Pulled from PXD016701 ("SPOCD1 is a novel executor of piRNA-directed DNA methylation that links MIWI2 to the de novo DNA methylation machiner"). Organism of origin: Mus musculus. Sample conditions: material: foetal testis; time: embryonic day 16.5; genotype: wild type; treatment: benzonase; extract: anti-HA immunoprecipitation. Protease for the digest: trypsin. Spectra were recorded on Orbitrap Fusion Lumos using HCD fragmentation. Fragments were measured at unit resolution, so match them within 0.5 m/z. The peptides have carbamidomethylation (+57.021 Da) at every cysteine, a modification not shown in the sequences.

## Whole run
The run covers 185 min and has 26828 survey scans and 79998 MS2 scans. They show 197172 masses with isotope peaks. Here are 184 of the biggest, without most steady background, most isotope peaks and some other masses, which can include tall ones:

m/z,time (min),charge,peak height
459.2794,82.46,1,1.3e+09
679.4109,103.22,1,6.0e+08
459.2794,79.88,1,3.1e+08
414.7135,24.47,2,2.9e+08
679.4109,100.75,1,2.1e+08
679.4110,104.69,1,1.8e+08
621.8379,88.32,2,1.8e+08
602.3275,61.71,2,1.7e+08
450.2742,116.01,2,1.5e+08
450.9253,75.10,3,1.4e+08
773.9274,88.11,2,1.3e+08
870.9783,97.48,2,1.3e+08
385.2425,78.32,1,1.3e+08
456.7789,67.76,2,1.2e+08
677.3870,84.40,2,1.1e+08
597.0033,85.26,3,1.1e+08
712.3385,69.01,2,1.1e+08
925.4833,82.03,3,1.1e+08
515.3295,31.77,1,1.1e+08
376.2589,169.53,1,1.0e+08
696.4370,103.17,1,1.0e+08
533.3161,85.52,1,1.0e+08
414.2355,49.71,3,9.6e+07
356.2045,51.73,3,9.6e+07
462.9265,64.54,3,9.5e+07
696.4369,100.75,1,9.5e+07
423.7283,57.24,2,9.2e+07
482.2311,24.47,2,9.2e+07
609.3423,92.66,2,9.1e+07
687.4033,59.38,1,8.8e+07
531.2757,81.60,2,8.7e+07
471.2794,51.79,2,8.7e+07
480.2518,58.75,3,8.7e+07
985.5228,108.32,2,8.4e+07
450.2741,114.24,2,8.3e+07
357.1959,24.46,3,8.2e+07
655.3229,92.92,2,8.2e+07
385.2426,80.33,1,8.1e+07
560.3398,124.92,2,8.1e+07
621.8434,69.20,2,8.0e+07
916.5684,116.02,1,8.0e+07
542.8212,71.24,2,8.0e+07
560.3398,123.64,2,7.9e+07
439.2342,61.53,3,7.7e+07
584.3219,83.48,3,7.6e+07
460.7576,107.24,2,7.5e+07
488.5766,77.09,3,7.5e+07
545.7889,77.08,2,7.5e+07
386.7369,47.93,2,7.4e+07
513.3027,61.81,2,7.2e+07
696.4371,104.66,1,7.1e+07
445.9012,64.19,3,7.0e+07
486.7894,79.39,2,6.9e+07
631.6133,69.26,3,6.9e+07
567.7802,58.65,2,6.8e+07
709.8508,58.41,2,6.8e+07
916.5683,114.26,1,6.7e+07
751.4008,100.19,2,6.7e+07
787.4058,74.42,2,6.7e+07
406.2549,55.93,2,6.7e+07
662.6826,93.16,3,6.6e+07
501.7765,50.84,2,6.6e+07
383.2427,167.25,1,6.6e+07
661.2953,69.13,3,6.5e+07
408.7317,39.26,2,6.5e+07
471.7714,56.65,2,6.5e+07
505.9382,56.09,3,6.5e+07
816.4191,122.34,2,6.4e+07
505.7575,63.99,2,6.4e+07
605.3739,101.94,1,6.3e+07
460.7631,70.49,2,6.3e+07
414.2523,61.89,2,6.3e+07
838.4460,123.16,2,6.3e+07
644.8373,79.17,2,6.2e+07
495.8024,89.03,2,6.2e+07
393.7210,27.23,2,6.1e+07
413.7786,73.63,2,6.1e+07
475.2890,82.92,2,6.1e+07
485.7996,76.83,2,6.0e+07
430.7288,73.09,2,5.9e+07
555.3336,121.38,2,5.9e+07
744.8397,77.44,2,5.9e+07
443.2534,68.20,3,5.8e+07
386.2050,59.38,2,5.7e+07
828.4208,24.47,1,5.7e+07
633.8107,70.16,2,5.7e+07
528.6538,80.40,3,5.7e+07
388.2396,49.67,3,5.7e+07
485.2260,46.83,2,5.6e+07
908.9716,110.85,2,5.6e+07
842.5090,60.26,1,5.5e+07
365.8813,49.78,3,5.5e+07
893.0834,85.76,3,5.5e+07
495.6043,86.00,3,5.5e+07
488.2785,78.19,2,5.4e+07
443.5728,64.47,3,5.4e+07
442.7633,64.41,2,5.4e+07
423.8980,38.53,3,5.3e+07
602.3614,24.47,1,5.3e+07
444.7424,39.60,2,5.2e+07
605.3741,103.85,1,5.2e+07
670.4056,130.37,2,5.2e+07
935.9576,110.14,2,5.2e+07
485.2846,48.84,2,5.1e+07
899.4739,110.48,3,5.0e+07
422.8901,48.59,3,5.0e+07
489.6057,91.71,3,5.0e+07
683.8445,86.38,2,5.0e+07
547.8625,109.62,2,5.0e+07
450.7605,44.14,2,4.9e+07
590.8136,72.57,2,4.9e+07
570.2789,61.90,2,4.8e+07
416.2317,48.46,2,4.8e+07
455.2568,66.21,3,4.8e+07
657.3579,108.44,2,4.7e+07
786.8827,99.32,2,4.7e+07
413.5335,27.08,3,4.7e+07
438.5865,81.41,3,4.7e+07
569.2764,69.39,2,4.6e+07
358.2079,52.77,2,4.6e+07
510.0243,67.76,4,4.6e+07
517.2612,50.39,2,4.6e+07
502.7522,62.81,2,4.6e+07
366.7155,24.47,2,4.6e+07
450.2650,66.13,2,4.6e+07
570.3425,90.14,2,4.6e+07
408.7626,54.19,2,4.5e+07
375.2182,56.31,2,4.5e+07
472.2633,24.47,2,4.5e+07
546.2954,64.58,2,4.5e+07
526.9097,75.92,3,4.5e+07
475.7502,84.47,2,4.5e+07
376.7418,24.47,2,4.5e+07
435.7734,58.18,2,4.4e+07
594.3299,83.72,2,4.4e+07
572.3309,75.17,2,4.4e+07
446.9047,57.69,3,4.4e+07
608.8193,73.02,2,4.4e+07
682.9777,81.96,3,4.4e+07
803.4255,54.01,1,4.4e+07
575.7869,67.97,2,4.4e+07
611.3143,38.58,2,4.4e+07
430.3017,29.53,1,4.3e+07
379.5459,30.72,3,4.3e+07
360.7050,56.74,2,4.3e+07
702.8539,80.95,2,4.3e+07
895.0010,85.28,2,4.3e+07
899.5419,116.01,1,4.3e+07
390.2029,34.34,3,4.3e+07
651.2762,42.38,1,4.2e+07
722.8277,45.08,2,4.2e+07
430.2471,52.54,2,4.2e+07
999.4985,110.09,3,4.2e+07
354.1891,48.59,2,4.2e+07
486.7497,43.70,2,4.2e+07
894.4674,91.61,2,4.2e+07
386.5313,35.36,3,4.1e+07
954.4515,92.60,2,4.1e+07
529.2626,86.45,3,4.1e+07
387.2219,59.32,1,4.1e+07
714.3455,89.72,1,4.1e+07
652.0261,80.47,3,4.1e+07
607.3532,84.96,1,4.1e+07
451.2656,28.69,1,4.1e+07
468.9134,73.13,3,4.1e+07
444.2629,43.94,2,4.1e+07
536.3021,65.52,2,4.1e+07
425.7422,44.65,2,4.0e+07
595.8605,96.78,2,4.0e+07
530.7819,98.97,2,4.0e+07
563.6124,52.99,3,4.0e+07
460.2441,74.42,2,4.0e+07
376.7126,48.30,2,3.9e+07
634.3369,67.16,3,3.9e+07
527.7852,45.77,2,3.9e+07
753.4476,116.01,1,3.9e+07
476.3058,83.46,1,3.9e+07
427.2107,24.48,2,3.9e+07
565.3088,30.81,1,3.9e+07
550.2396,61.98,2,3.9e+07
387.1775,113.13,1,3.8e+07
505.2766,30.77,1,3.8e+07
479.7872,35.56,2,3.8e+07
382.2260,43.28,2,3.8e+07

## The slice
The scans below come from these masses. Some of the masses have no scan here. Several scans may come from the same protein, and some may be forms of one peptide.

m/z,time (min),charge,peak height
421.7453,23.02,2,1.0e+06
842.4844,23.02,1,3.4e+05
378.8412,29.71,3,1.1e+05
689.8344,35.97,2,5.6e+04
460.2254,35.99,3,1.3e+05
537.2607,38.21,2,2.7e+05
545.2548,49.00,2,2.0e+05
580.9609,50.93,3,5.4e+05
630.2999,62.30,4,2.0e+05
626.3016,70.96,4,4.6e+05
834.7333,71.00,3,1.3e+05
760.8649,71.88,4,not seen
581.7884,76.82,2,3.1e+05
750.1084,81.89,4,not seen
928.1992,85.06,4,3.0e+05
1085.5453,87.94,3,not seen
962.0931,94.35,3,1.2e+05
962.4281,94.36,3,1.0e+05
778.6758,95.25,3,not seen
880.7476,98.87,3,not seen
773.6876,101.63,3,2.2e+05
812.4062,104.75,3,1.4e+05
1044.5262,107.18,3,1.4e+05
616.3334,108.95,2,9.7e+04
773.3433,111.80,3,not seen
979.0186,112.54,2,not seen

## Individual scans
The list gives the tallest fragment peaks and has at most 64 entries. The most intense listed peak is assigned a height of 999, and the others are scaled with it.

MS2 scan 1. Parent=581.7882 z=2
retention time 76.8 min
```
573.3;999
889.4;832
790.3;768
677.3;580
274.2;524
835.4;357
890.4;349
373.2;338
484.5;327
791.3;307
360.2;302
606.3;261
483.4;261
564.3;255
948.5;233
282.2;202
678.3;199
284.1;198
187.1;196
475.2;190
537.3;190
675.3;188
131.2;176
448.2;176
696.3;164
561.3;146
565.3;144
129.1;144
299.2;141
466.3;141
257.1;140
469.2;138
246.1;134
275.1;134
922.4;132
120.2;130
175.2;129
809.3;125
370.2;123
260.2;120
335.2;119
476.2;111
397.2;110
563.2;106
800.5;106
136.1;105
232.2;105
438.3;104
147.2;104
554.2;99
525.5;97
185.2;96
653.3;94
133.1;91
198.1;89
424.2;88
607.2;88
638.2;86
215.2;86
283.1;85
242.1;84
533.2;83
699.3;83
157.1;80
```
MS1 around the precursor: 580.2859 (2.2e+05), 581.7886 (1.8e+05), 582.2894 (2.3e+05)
Interpretation: ICVLAMDGAGR, almost certain
From: Inhibitor of Bruton tyrosine kinase (Ibtk, Q6ZPR6)
Identified fragments: 157.1 y1-H2O+, 175.2 y1+, 232.2 y2+, 246.1 a2+, 274.2 b2+, 360.2 y4+, 373.2 b3+, 475.2 y5+, 525.5 y10++, 606.3 y6+, 607.2 y6+ isotope, 677.3 y7+, 678.3 y7+ isotope, 790.3 y8+, 791.3 y8+ isotope, 889.4 y9+, 890.4 y9+ isotope

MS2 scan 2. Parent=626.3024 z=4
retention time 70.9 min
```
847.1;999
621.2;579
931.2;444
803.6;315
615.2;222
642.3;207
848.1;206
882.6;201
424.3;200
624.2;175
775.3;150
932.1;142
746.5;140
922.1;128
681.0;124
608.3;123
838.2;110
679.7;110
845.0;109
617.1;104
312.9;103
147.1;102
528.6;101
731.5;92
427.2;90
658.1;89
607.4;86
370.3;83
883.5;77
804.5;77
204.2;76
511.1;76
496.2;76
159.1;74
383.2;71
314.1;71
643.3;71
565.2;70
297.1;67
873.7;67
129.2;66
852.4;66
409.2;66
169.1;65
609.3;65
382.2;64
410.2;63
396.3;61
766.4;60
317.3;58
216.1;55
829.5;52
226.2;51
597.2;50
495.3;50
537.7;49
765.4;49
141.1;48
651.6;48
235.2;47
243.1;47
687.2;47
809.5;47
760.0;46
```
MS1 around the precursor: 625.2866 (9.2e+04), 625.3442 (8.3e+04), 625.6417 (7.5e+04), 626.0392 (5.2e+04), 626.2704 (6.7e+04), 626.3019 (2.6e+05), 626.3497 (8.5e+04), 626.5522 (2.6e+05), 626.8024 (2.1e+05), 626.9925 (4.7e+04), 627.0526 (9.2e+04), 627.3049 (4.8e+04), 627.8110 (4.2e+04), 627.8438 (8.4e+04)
Interpretation: QNAISQPASGSTFSHHSMVSMLGK, almost certain
From: Ubiquitin-associated protein 2-like (Ubap2l, Q80X50)
Identified fragments: 129.2 y1-H2O+, 147.1 y1+, 204.2 y2+, 226.2 b2-NH3+, 243.1 b2+, 297.1 b3-NH3+, 317.3 y3+, 370.3 b7++, 409.2 b4-H2O+, 427.2 b4+, 496.2 b5-H2O+, 607.4 y11++, 621.2 y18+++, 624.2 b6-H2O+, 642.3 b6+, 643.3 b6+ isotope, 681.0 y12++, 731.5 y13++, 765.4 y7+, 775.3 y14++, 803.6 y15++, 847.1 y16++, 852.4 y8+, 882.6 y17++, 922.1 y18-H2O++, 931.2 y18++

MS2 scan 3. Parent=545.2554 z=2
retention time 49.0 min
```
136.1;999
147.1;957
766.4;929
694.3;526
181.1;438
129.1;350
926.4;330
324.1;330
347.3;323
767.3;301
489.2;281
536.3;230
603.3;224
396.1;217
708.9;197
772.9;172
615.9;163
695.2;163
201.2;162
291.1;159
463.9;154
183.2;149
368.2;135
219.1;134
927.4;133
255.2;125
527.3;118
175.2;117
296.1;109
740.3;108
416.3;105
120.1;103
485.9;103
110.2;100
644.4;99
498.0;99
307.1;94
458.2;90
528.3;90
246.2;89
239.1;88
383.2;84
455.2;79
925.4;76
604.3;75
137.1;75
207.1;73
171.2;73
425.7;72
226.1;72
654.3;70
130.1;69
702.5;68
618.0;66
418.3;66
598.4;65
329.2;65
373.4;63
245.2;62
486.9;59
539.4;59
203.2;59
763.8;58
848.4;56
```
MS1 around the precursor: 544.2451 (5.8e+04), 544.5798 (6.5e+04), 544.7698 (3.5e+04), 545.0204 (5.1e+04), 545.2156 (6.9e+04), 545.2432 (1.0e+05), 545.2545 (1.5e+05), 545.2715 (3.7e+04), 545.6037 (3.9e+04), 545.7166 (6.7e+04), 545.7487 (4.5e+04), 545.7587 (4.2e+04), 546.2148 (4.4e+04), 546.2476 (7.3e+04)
Interpretation: YCYNAATVK, almost certain
From: Inhibitor of Bruton tyrosine kinase (Ibtk, Q6ZPR6)
Identified fragments: 129.1 y1-H2O+, 147.1 y1+, 245.2 y5++, 246.2 y2+, 296.1 a2+, 324.1 b2+, 329.2 y3-H2O+, 347.3 y3+, 418.3 y4+, 463.9 y8++, 489.2 y5+, 536.3 p-H2O++, 603.3 y6+, 604.3 y6+ isotope, 654.3 b5-H2O+, 766.4 y7+, 767.3 y7+ isotope, 925.4 b8-H2O+, 926.4 y8+, 927.4 y8+ isotope

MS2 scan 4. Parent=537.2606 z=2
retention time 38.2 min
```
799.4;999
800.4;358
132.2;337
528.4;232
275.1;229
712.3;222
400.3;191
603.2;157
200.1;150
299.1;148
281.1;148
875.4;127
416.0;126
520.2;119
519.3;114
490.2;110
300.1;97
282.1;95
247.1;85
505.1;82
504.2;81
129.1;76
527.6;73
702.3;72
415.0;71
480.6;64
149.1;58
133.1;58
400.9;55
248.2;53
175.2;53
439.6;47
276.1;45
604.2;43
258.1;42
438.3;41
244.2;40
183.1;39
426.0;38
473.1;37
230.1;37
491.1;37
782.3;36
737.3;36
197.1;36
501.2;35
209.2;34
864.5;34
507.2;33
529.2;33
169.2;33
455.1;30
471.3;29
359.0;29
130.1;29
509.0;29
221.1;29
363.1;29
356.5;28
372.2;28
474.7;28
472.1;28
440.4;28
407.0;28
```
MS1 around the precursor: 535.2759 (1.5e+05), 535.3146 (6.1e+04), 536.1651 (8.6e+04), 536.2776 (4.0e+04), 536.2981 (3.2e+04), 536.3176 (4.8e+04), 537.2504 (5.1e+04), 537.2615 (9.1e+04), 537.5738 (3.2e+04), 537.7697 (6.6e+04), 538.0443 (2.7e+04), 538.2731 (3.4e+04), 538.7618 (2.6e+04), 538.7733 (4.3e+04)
Interpretation: NCPVINNSR, almost certain
From: Spindle and centriole-associated protein 1 (Spice1, Q8C804)
Identified fragments: 175.2 y1+, 247.1 a2+, 258.1 b2-NH3+, 275.1 b2+, 372.2 b3+, 400.3 y7++, 490.2 y4+, 491.1 y4+ isotope, 528.4 p-H2O++, 603.2 y5+, 604.2 y5+ isotope, 702.3 y6+, 799.4 y7+, 800.4 y7+ isotope

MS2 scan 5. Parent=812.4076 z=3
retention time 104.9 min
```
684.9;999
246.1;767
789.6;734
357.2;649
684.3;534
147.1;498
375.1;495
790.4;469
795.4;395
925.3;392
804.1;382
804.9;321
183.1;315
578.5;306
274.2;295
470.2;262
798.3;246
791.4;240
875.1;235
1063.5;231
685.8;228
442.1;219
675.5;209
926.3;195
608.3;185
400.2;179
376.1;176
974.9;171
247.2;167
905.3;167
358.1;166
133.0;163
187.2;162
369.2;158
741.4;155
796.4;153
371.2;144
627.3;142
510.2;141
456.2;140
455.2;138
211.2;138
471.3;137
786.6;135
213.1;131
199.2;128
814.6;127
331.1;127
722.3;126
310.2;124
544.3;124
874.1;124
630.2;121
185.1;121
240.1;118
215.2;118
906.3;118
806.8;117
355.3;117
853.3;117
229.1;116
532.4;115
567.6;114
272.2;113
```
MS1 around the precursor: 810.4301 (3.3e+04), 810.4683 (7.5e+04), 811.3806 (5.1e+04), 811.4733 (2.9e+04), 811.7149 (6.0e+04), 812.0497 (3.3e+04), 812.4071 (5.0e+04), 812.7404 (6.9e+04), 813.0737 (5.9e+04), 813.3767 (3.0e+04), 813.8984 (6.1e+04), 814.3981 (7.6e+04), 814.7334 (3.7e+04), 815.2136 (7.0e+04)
Interpretation: CLTIVTGLPIPDHLDCTEQRP, almost certain
From: E3 ubiquitin-protein ligase Midline-1 (Mid1, O70583)
Identified fragments: 133.0 a1+, 246.1 a2+, 272.2 y2+, 274.2 b2+, 357.2 b3-H2O+, 358.1 b3-H2O+ isotope, 375.1 b3+, 376.1 b3+ isotope, 400.2 y3+, 470.2 b4-H2O+, 578.5 y9++, 630.2 y5+, 684.3 y11++, 789.6 y13++, 806.8 p-H2O+++, 814.6 b15-H2O++, 905.3 y7+, 906.3 y7+ isotope, 925.3 y16++, 974.9 y17++

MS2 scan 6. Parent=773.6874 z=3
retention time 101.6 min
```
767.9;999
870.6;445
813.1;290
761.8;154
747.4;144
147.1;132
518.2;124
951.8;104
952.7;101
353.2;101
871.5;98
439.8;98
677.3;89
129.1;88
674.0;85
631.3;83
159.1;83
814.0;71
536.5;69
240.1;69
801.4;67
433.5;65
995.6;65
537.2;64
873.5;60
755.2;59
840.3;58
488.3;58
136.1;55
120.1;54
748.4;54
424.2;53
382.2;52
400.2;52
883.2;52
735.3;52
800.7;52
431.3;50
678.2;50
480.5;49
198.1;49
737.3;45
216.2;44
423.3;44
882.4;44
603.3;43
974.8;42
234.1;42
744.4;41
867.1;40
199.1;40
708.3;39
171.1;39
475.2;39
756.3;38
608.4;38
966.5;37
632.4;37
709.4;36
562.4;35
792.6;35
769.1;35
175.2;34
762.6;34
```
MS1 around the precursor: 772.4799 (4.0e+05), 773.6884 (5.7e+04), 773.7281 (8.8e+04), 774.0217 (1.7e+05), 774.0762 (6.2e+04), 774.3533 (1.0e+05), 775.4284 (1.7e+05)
Interpretation: QSNSYDMFMRGEEILSGAQR, almost certain
From: Aspartate--tRNA ligase, cytoplasmic (Dars1, Q922B2)
Identified fragments: 120.1 imm F, 136.1 imm Y, 175.2 y1+, 198.1 b2-H2O+, 431.3 y4+, 518.2 y5+, 608.4 y11++, 631.3 y6+, 632.4 y6+ isotope, 674.0 y12++, 677.3 b6-H2O+, 744.4 y7+, 747.4 y13++, 767.9 p-H2O+++, 813.1 y14++, 870.6 y15++, 873.5 y8+, 951.8 y16++, 995.6 y17++

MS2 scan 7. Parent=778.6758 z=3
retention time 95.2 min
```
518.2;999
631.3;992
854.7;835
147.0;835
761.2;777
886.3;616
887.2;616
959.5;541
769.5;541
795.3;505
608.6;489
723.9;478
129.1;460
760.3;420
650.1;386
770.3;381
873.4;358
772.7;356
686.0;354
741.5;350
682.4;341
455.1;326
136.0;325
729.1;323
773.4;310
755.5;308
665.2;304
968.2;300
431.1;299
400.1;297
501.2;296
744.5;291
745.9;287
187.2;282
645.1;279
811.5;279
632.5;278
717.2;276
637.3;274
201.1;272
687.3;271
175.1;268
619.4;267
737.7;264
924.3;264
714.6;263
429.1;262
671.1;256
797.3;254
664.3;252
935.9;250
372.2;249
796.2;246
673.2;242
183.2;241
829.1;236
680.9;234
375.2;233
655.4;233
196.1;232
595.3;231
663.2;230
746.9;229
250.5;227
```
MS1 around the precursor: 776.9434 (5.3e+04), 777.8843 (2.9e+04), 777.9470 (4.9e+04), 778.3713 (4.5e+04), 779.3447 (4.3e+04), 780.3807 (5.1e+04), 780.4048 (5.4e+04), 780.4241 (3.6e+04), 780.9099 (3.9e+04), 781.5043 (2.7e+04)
Relative to scan 6, this peptide measures about 14.97 Da heavier. Shared peaks include scan 6's y1+, y4+, y5+, y6+, y7+, y8+ and y11++.
Interpretation: [Gln->pyro-Glu]-QSNSYDM[Oxidation]FM[Oxidation]RGEEILSGAQR, almost certain
From: Aspartate--tRNA ligase, cytoplasmic (Dars1, Q922B2)
Identified fragments: 136.0 imm Y, 175.1 y1+, 400.1 b4+, 431.1 y4+, 455.1 y12+++, 501.2 y5-NH3+, 518.2 y5+, 608.6 y11++, 631.3 y6+, 632.5 y6+ isotope, 744.5 y7+, 755.5 y13++, 772.7 p-H2O+++, 829.1 y14++, 873.4 y8+, 886.3 y15++, 968.2 y16++

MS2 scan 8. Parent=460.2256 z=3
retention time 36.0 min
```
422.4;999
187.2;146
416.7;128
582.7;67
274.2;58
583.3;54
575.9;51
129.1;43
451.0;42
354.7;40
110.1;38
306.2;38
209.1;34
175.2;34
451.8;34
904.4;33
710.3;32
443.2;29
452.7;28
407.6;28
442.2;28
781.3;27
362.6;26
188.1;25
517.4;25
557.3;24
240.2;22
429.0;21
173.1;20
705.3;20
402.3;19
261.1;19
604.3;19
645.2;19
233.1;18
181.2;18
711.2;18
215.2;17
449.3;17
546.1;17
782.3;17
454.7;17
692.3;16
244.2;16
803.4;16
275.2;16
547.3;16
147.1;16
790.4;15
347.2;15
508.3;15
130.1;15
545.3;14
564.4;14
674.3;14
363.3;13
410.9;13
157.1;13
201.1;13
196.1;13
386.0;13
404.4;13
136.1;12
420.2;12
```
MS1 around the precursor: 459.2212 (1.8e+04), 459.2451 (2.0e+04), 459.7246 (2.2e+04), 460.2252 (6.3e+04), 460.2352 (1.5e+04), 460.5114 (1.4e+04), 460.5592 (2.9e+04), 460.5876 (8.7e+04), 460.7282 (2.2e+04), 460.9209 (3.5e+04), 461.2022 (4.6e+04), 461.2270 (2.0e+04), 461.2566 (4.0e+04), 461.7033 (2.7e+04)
Interpretation: TIMETEENRQK, almost certain
From: Inhibitor of Bruton tyrosine kinase (Ibtk, Q6ZPR6)
Identified fragments: 129.1 y1-H2O+, 187.2 a2+, 517.4 y8++, 582.7 y9++, 705.3 b6+, 904.4 y7+

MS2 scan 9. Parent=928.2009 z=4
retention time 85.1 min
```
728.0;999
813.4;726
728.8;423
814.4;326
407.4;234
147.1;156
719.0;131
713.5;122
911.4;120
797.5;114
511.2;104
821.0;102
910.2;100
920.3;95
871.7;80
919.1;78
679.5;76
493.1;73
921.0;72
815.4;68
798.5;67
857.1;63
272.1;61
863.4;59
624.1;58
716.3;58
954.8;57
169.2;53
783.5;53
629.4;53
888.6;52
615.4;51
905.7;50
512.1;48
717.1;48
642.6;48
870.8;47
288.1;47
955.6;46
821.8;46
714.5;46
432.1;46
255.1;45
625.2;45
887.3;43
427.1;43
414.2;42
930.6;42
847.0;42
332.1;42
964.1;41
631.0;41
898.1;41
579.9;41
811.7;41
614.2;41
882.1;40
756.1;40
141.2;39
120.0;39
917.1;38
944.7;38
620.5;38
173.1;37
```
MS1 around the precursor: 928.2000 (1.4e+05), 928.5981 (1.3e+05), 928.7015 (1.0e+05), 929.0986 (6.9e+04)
Interpretation: VSHMGEDLENKGQPAFVSLSQPPCSSLPSTQQPR selected as M+1, highly likely
From: Spindle and centriole-associated protein 1 (Spice1, Q8C804)
Identified fragments: 120.0 imm F, 272.1 y2+, 407.4 y7++, 511.2 y4-NH3+, 629.4 y5+, 713.5 b13++, 716.3 y6+, 728.0 y13++, 797.5 b15++, 813.4 y7+, 814.4 y7+ isotope, 911.4 b17-H2O++, 920.3 b17++, 964.1 b18++

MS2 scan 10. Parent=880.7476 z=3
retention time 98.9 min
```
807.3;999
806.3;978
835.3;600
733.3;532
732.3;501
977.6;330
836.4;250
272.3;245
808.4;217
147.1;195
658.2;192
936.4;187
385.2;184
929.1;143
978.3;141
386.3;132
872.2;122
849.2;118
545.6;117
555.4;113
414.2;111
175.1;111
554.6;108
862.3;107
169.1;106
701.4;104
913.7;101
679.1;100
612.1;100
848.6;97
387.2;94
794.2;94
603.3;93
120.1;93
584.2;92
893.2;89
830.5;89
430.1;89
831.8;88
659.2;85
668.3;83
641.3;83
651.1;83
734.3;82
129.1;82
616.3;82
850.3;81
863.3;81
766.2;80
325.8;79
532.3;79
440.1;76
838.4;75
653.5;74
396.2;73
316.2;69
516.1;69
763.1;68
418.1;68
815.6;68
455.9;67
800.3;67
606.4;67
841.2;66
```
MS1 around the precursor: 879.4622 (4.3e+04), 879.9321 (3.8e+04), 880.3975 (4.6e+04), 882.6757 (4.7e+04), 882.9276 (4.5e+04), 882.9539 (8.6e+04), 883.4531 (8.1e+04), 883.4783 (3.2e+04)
Interpretation: QGSASEVSTNFPAVQSLTPSSMEER selected as M+1, more likely than not
From: Spindle and centriole-associated protein 1 (Spice1, Q8C804), if the peptide is right
Identified fragments: 120.1 imm F, 169.1 b2-NH3+, 175.1 y1+, 316.2 a4+, 414.2 b5-NH3+, 418.1 y7++, 603.3 b12++, 641.3 b7-H2O+, 651.1 y5+, 766.2 y14++, 835.3 y7+, 836.4 y7+ isotope, 936.4 y8+

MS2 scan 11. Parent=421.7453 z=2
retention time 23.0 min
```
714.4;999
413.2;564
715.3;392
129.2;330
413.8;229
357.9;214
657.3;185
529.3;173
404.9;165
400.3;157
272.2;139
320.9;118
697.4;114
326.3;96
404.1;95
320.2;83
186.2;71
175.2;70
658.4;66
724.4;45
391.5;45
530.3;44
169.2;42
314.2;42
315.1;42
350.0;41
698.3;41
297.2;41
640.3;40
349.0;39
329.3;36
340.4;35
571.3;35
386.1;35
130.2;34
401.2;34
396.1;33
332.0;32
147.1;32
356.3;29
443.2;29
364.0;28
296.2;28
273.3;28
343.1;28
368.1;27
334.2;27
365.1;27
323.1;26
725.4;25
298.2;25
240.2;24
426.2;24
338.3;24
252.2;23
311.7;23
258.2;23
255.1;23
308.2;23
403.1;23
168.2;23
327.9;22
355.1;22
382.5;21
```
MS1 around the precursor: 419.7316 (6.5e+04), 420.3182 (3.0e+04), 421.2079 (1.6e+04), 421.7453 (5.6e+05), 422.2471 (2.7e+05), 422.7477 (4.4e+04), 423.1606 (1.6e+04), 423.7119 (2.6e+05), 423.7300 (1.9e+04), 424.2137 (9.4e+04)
Interpretation: KGQEKPR, almost certain
From: Aspartate--tRNA ligase, cytoplasmic (Dars1, Q922B2)
Identified fragments: 168.2 b2-H2O+, 169.2 b2-NH3+, 175.2 y1+, 186.2 b2+, 255.1 y2-NH3+, 272.2 y2+, 296.2 b3-H2O+, 297.2 b3-NH3+, 314.2 b3+, 320.2 y5-H2O++, 357.9 y6++, 400.3 y3+, 401.2 y3+ isotope, 413.2 p-H2O++, 426.2 b4-NH3+, 443.2 b4+, 529.3 y4+, 530.3 y4+ isotope, 571.3 b5+, 657.3 y5+, 658.4 y5+ isotope, 697.4 y6-NH3+, 698.3 y6-NH3+ isotope, 714.4 y6+, 715.3 y6+ isotope

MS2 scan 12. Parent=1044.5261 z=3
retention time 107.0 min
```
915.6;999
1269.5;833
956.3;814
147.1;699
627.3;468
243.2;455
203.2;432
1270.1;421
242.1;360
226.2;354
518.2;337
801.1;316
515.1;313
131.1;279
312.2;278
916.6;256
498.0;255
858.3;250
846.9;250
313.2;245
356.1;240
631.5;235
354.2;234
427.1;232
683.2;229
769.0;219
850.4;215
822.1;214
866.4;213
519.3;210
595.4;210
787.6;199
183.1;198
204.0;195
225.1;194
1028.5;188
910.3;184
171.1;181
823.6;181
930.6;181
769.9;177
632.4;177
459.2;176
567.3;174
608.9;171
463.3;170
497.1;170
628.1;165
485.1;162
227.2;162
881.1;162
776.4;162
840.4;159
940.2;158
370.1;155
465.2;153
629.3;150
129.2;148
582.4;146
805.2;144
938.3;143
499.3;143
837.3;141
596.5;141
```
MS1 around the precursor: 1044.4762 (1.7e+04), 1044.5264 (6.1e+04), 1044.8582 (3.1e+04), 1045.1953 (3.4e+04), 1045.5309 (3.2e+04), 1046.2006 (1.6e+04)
Interpretation: IQAGPQPEEAAEPVDFSSSYLGQVLNTRK, highly likely
From: Spindle and centriole-associated protein 1 (Spice1, Q8C804)
Identified fragments: 129.2 y1-H2O+, 147.1 y1+, 225.1 b2-NH3+, 242.1 b2+, 370.1 b4+, 515.1 y9++, 518.2 y4+, 595.4 b6+, 631.5 y5+, 840.4 b16++ or y7-H2O+, 858.3 y7+ or y15++, 915.6 y8+, 916.6 y8+ isotope, 956.3 y17++, 1028.5 y9+, 1269.5 y23++

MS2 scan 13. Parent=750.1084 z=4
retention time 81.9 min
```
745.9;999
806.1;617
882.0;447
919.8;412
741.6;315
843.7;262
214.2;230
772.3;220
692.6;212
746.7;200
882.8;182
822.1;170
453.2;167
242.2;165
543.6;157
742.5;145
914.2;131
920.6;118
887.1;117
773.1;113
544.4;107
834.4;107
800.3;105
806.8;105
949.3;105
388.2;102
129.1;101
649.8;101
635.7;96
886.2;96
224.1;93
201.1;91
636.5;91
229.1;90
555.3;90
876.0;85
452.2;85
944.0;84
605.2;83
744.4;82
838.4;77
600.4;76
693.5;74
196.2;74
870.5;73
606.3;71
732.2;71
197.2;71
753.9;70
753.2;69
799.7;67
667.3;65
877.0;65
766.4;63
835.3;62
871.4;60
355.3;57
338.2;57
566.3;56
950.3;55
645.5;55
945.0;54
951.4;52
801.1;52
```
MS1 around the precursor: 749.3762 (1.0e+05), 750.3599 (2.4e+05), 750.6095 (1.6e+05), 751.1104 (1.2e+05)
Interpretation: QLIDITGKNQDECVIALHDCNGDVNR, almost certain
From: Ubiquitin-associated protein 2-like (Ubap2l, Q80X50)
Identified fragments: 214.2 a2+, 224.1 b2-H2O+, 242.2 b2+, 355.3 b3+, 388.2 y3+, 452.2 b4-H2O+, 453.2 b4-NH3+, 566.3 b5-NH3+, 600.4 y10++, 667.3 b6-NH3+, 692.6 y12++, 741.6 b7+ or y13++, 745.9 p-H2O++++, 753.2 y19+++, 772.3 y20+++, 806.1 y21+++, 822.1 y14++, 834.4 y7+, 835.3 y7+ isotope, 843.7 y22+++, 882.0 y23+++, 919.8 y24+++, 944.0 y16++, 949.3 y8+, 950.3 y8+ isotope

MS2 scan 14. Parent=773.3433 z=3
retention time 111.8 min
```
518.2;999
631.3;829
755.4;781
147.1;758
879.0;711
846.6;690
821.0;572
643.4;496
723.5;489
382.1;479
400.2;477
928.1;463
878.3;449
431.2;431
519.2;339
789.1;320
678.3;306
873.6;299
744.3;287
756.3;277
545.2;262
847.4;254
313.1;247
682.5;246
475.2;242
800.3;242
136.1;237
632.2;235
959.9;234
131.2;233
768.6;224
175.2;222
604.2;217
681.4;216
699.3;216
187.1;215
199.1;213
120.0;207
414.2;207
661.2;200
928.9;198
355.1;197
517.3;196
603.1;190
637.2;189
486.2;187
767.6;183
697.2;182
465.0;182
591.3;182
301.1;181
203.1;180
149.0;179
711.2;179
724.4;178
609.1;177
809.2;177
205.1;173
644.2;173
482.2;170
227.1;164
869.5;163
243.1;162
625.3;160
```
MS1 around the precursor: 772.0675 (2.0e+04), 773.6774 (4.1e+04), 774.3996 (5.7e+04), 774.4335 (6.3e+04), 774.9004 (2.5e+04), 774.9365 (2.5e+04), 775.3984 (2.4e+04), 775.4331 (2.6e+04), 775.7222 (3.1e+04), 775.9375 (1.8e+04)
Against scan 7, the neutral mass is about 16.00 Da lighter. Recurring here: scan 7's b4+, y1+, y4+, y5+, y6+, y7+, y8+ and y13++. Shifted by that mass, divided by the ion's charge: scan 7's y14++ to 821.0, y15++ to 878.3, y16++ to 959.9.
Interpretation: [Gln->pyro-Glu]-QSNSYDMFM[Oxidation]RGEEILSGAQR, almost certain
From: Aspartate--tRNA ligase, cytoplasmic (Dars1, Q922B2)
Identified fragments: 120.0 imm F, 136.1 imm Y, 175.2 y1+, 199.1 b2+, 313.1 b3+, 382.1 b4-H2O+, 400.2 b4+, 414.2 y4-NH3+, 431.2 y4+, 518.2 y5+, 519.2 y5+ isotope, 545.2 b5-H2O+, 631.3 y6+, 632.2 y6+ isotope, 661.2 b6-NH3+, 678.3 b6+, 723.5 b12++, 744.3 y7+, 755.4 y13++, 767.6 p-H2O+++, 809.2 b7+, 821.0 y14++, 873.6 y8+, 878.3 y15++, 959.9 y16++

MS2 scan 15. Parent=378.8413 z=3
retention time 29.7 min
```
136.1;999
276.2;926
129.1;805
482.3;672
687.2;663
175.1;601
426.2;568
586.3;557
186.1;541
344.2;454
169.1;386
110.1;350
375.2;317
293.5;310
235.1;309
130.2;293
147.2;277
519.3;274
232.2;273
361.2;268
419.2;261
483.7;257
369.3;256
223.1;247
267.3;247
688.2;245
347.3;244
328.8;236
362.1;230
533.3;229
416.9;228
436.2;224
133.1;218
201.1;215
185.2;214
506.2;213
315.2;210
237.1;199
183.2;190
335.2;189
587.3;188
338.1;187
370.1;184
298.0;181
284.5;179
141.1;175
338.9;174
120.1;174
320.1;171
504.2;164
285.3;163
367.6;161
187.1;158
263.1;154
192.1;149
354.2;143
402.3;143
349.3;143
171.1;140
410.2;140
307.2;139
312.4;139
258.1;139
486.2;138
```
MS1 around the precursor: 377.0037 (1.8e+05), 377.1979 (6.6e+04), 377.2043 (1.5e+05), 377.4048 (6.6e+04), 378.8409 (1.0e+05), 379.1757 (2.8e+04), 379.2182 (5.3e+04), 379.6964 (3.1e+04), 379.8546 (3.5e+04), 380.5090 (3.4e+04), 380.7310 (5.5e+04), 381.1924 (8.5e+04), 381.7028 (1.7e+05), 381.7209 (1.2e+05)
Interpretation: GQVYTCGHGR, almost certain
From: Inhibitor of Bruton tyrosine kinase (Ibtk, Q6ZPR6)
Identified fragments: 110.1 imm H, 136.1 imm Y, 169.1 b2-NH3+, 175.1 y1+, 186.1 b2+, 232.2 y2+, 293.5 y5++, 344.2 y6++, 369.3 y3+, 426.2 y4+, 586.3 y5+, 587.3 y5+ isotope, 687.2 y6+, 688.2 y6+ isotope

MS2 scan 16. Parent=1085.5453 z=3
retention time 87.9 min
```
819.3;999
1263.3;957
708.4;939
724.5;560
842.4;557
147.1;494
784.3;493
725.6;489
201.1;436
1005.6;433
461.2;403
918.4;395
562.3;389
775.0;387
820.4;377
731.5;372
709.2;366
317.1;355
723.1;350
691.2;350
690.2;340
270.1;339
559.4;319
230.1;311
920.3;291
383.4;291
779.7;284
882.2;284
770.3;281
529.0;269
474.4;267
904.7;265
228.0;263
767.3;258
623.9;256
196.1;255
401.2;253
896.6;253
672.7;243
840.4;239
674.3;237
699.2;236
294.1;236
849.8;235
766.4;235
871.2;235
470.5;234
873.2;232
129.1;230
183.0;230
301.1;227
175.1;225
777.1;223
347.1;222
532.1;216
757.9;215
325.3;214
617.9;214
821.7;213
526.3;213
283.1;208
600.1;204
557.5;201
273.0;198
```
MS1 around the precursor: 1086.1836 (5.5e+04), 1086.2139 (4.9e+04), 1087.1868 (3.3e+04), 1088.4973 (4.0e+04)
Interpretation: DLTQAKN[Deamidated]GFSSVQATQLQTTQSVEGATGSAVK selected as M+1, more likely than not; alternatively DLTQAKNGFSSVQATQLQ[Deamidated]TTQSVEGATGSAVK selected as M+1, less likely; alternatively DLTQAKNGFSSVQATQ[Deamidated]LQTTQSVEGATGSAVK selected as M+1, less likely
From: Ubiquitin-associated protein 2-like (Ubap2l, Q80X50), if the peptide is right
Identified fragments (first sequence): 129.1 y1-H2O+, 147.1 y1+, 201.1 a2+, 228.0 y2-H2O+, 317.1 y3+, 461.2 y5+, 532.1 b10++, 562.3 y6+, 617.9 y13++, 690.2 y8+, 819.3 y9+, 820.4 y9+ isotope, 918.4 y10+, 1005.6 y11+

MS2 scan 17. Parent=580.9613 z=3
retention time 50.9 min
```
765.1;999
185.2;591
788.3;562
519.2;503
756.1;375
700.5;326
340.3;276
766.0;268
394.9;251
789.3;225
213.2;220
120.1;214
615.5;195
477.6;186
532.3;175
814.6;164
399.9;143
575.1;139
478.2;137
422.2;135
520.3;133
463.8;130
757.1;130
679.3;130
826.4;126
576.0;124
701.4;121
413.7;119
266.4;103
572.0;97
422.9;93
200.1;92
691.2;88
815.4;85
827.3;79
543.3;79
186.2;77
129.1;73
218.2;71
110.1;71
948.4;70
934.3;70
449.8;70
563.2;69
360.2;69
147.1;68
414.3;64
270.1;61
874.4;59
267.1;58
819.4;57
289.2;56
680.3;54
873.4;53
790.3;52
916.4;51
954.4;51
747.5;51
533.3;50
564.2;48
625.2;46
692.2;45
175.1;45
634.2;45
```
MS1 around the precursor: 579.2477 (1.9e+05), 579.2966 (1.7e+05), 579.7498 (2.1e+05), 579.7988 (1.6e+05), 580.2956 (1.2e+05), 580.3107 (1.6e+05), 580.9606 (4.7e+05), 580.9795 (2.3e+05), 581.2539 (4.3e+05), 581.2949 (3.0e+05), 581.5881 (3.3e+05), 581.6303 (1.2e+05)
Interpretation: LVEGLSGHNCSQVAAAK, almost certain
From: Inhibitor of Bruton tyrosine kinase (Ibtk, Q6ZPR6)
Identified fragments: 110.1 imm H, 129.1 y1-H2O+, 147.1 y1+, 185.2 a2+, 200.1 y2-H2O+ or b4++, 213.2 b2+, 218.2 y2+, 289.2 y3+, 360.2 y4+, 572.0 y11++, 575.1 p-H2O+++, 615.5 y12++, 691.2 b13++ or y14-H2O++, 700.5 y14++, 756.1 y15-H2O++, 765.1 y15++, 814.6 y16++, 948.4 y9+

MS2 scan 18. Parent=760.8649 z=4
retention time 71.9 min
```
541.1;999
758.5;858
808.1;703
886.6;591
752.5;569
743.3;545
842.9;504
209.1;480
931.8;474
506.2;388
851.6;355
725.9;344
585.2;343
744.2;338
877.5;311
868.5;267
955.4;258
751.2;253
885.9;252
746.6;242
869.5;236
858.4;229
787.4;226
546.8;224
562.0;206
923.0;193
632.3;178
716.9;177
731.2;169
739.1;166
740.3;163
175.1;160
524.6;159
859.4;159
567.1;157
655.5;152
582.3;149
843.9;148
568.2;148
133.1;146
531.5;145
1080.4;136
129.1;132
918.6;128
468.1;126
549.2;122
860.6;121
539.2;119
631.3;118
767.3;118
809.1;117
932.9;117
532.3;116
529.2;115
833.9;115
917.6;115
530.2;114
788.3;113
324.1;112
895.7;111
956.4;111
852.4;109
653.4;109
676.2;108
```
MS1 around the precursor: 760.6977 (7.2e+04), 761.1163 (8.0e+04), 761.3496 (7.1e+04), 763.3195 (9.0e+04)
Interpretation: KADILPNLHHSSSDVSCVPDTNSVYER, almost certain
From: Inhibitor of Bruton tyrosine kinase (Ibtk, Q6ZPR6)
Identified fragments: 175.1 y1+, 506.2 b14+++, 539.2 b15+++, 541.1 y9++ or b5+, 549.2 y4-NH3+, 653.4 y5+, 752.5 b7+, 758.5 b14++, 767.3 y6+, 808.1 b15++, 851.6 b16++, 868.5 y7+, 931.8 b17++, 1080.4 y9+

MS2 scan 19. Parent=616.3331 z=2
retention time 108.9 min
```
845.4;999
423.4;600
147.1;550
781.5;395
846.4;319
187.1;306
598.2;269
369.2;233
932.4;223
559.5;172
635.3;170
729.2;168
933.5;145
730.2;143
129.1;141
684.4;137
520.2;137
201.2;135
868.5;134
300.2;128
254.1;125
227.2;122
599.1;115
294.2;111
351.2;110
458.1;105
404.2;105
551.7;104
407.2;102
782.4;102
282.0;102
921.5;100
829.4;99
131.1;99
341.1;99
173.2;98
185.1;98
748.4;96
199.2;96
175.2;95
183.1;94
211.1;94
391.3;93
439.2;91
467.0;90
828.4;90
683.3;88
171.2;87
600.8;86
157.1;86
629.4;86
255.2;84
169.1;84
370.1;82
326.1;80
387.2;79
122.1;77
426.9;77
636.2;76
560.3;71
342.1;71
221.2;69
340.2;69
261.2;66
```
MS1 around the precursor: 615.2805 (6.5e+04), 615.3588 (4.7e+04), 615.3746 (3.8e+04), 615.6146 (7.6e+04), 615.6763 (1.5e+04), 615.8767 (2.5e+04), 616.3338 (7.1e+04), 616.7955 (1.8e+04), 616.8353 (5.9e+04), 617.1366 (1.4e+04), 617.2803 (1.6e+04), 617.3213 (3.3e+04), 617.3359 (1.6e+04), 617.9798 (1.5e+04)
Interpretation: EGLSPLDLLM[Oxidation]K, almost certain
From: Inhibitor of Bruton tyrosine kinase (Ibtk, Q6ZPR6)
Identified fragments: 129.1 y1-H2O+, 147.1 y1+, 169.1 b2-H2O+, 187.1 b2+, 282.0 b3-H2O+, 294.2 y2+, 300.2 b3+, 369.2 b4-H2O+, 370.1 b4-H2O+ isotope, 387.2 b4+, 407.2 y3+, 423.4 y7++, 520.2 y4+, 635.3 y5+, 636.2 y5+ isotope, 684.4 a7+, 748.4 y6+, 828.4 y7-NH3+, 845.4 y7+, 846.4 y7+ isotope, 932.4 y8+, 933.5 y8+ isotope

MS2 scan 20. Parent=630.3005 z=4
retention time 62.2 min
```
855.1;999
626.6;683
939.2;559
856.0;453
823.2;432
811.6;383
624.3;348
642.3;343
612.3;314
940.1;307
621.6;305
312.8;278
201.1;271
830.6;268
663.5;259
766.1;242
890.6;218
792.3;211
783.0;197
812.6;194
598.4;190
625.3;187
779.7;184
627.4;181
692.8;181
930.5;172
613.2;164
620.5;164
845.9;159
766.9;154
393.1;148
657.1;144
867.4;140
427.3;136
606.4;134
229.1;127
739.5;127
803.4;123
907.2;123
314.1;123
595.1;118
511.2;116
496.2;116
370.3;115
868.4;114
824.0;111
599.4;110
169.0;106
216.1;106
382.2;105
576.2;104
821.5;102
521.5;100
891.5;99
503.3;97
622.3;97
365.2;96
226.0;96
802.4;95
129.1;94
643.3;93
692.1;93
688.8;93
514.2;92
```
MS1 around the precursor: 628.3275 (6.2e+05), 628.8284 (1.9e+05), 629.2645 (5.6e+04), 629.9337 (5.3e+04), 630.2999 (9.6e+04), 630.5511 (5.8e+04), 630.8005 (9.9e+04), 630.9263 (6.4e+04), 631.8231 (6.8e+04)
Relative to scan 2, the neutral mass is about 15.99 Da heavier. The peaks in common include scan 2's b4+ and b6+. Moved by the same mass, divided by the ion's charge: that scan's y14++ to 783.0, y15++ to 811.6, y16++ to 855.1, y17++ to 890.6, y18++ to 939.2.
Interpretation: QNAISQPASGSTFSHHSMVSM[Oxidation]LGK, more likely than not; alternatively QNAISQPASGSTFSHHSM[Oxidation]VSMLGK, less likely
From: Ubiquitin-associated protein 2-like (Ubap2l, Q80X50)
Identified fragments (first sequence): 129.1 y1-H2O+, 226.0 b2-NH3+, 314.1 b3+, 427.3 b4+, 496.2 b5-H2O+, 514.2 b5+, 626.6 y18+++, 642.3 b6+, 643.3 b6+ isotope, 688.8 y12++ or b14++, 739.5 y13++ or b7+, 783.0 y14++, 811.6 y15++, 855.1 y16++, 890.6 y17++, 939.2 y18++

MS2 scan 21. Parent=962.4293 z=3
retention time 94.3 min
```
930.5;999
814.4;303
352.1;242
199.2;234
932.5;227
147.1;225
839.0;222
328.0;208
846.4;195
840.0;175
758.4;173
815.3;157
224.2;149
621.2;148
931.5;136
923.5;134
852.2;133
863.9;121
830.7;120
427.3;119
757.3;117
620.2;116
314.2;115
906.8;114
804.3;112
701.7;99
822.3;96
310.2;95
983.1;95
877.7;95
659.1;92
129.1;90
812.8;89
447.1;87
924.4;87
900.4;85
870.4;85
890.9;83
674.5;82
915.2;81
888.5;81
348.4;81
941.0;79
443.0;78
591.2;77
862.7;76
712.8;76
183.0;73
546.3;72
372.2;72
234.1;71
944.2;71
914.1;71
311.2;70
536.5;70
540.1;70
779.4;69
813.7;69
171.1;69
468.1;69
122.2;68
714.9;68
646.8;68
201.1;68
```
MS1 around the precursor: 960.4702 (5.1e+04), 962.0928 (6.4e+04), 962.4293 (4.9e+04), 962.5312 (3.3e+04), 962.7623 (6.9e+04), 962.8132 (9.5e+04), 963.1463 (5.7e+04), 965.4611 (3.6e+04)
Interpretation: DTDPTEVYTWGDNTNFTLGHGSQNSK selected as M+1, highly likely
From: Inhibitor of Bruton tyrosine kinase (Ibtk, Q6ZPR6)
Identified fragments: 129.1 y1-H2O+, 147.1 y1+, 234.1 y2+, 314.2 b3-H2O+, 620.2 y6+, 659.1 b6+, 757.3 y7+, 758.4 b7+, 814.4 y8+, 815.3 y8+ isotope, 839.0 y16++

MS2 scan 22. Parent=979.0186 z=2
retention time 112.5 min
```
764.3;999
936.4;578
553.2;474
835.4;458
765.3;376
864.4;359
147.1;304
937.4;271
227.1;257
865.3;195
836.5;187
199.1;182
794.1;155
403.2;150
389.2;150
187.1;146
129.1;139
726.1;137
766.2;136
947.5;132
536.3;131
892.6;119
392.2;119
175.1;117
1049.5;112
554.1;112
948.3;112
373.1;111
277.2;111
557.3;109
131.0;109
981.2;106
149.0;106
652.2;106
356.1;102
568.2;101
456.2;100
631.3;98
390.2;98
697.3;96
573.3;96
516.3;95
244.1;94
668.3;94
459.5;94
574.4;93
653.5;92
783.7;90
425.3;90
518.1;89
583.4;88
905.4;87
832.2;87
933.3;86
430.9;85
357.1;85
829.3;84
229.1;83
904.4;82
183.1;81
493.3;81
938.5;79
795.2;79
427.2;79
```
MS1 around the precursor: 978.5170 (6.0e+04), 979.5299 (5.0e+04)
Interpretation: LLECLDYLTAPNPPAIR selected as M+1, almost certain
From: E3 ubiquitin-protein ligase Midline-1 (Mid1, O70583)
Identified fragments: 175.1 y1+, 199.1 a2+, 227.1 b2+, 356.1 b3+, 456.2 y4+, 516.3 b4+, 536.3 y5-NH3+, 553.2 y5+, 554.1 y5+ isotope, 764.3 y7+, 765.3 y7+ isotope, 835.4 y8+, 836.5 y8+ isotope, 936.4 y9+, 937.4 y9+ isotope, 1049.5 y10+

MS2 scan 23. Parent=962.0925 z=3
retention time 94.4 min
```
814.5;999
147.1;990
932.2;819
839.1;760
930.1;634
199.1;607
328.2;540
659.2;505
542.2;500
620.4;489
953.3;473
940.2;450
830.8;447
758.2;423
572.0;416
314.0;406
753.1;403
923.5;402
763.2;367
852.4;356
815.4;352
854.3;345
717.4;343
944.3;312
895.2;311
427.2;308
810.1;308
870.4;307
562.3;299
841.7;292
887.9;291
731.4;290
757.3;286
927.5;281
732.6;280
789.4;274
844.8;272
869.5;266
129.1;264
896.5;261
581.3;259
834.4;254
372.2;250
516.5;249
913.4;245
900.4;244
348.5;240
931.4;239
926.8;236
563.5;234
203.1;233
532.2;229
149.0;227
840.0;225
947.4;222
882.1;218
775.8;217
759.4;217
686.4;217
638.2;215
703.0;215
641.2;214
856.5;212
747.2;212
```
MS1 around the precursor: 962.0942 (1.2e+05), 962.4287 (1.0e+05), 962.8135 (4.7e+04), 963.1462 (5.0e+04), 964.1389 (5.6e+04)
Interpretation: DTDPTEVYTWGDNTNFTLGHGSQNSK, almost certain
From: Inhibitor of Bruton tyrosine kinase (Ibtk, Q6ZPR6)
Identified fragments: 129.1 y1-H2O+, 147.1 y1+, 563.5 y5+, 620.4 y6+, 641.2 b6-H2O+, 659.2 b6+, 753.1 y14++, 757.3 y7+, 758.2 b7+, 759.4 b7+ isotope, 789.4 b14-H2O++, 814.5 y8+, 815.4 y8+ isotope, 839.1 y16++, 927.5 y9+, 932.2 y17++

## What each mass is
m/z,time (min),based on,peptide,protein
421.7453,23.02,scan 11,KGQEKPR,Dars1
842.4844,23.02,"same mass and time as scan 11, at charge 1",KGQEKPR,Dars1
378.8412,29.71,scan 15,GQVYTCGHGR,Ibtk
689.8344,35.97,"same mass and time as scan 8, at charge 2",TIMETEENRQK,Ibtk
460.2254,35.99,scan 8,TIMETEENRQK,Ibtk
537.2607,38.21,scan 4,NCPVINNSR,Spice1
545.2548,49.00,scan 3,YCYNAATVK,Ibtk
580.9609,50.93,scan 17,LVEGLSGHNCSQVAAAK,Ibtk
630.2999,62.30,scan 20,QNAISQPASGSTFSHHSMVSM[Oxidation]LGK (site uncertain),Ubap2l
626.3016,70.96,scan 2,QNAISQPASGSTFSHHSMVSMLGK,Ubap2l
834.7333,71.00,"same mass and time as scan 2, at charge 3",QNAISQPASGSTFSHHSMVSMLGK,Ubap2l
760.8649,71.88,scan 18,KADILPNLHHSSSDVSCVPDTNSVYER,Ibtk
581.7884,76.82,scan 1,ICVLAMDGAGR,Ibtk
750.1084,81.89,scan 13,QLIDITGKNQDECVIALHDCNGDVNR,Ubap2l
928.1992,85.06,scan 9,VSHMGEDLENKGQPAFVSLSQPPCSSLPSTQQPR selected as M+1,Spice1
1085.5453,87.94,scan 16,DLTQAKN[Deamidated]GFSSVQATQLQTTQSVEGATGSAVK selected as M+1 (uncertain),"Ubap2l, if the peptide is right"
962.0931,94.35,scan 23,DTDPTEVYTWGDNTNFTLGHGSQNSK,Ibtk
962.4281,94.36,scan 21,DTDPTEVYTWGDNTNFTLGHGSQNSK selected as M+1,Ibtk
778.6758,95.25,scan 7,[Gln->pyro-Glu]-QSNSYDM[Oxidation]FM[Oxidation]RGEEILSGAQR,Dars1
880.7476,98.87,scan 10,QGSASEVSTNFPAVQSLTPSSMEER selected as M+1 (uncertain),"Spice1, if the peptide is right"
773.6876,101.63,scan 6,QSNSYDMFMRGEEILSGAQR,Dars1
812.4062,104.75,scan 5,CLTIVTGLPIPDHLDCTEQRP,Mid1
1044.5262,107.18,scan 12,IQAGPQPEEAAEPVDFSSSYLGQVLNTRK,Spice1
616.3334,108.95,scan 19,EGLSPLDLLM[Oxidation]K,Ibtk
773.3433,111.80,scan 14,[Gln->pyro-Glu]-QSNSYDMFM[Oxidation]RGEEILSGAQR,Dars1
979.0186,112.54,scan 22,LLECLDYLTAPNPPAIR selected as M+1,Mid1

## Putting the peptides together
- Scans 1, 3, 8, 15, 17, 18, 19, 21 and 23: 8 peptides of Inhibitor of Bruton tyrosine kinase (Ibtk, Q6ZPR6). These scans cover residues 40-48, 118-128, 138-163, 196-205, 222-238, 406-416, 475-501 and 1124-1134 of its 1352 residues.
- Scans 2, 13 and 20: 2 peptides of Ubiquitin-associated protein 2-like (Ubap2l, Q80X50). These scans cover residues 56-81 and 341-364 of its 1107 residues. Scan 16 may belong here too.
- Scans 4, 9 and 12: 3 peptides of Spindle and centriole-associated protein 1 (Spice1, Q8C804). These scans cover residues 263-291, 454-462 and 610-643 of its 860 residues. Scan 10 may belong here too.
- Scans 5 and 22: 2 peptides of E3 ubiquitin-protein ligase Midline-1 (Mid1, O70583). These scans cover residues 372-388 and 660-680 of its 680 residues.
- Scans 6, 7, 11 and 14: 2 peptides of Aspartate--tRNA ligase, cytoplasmic (Dars1, Q922B2). These scans cover residues 9-15 and 412-431 of its 501 residues.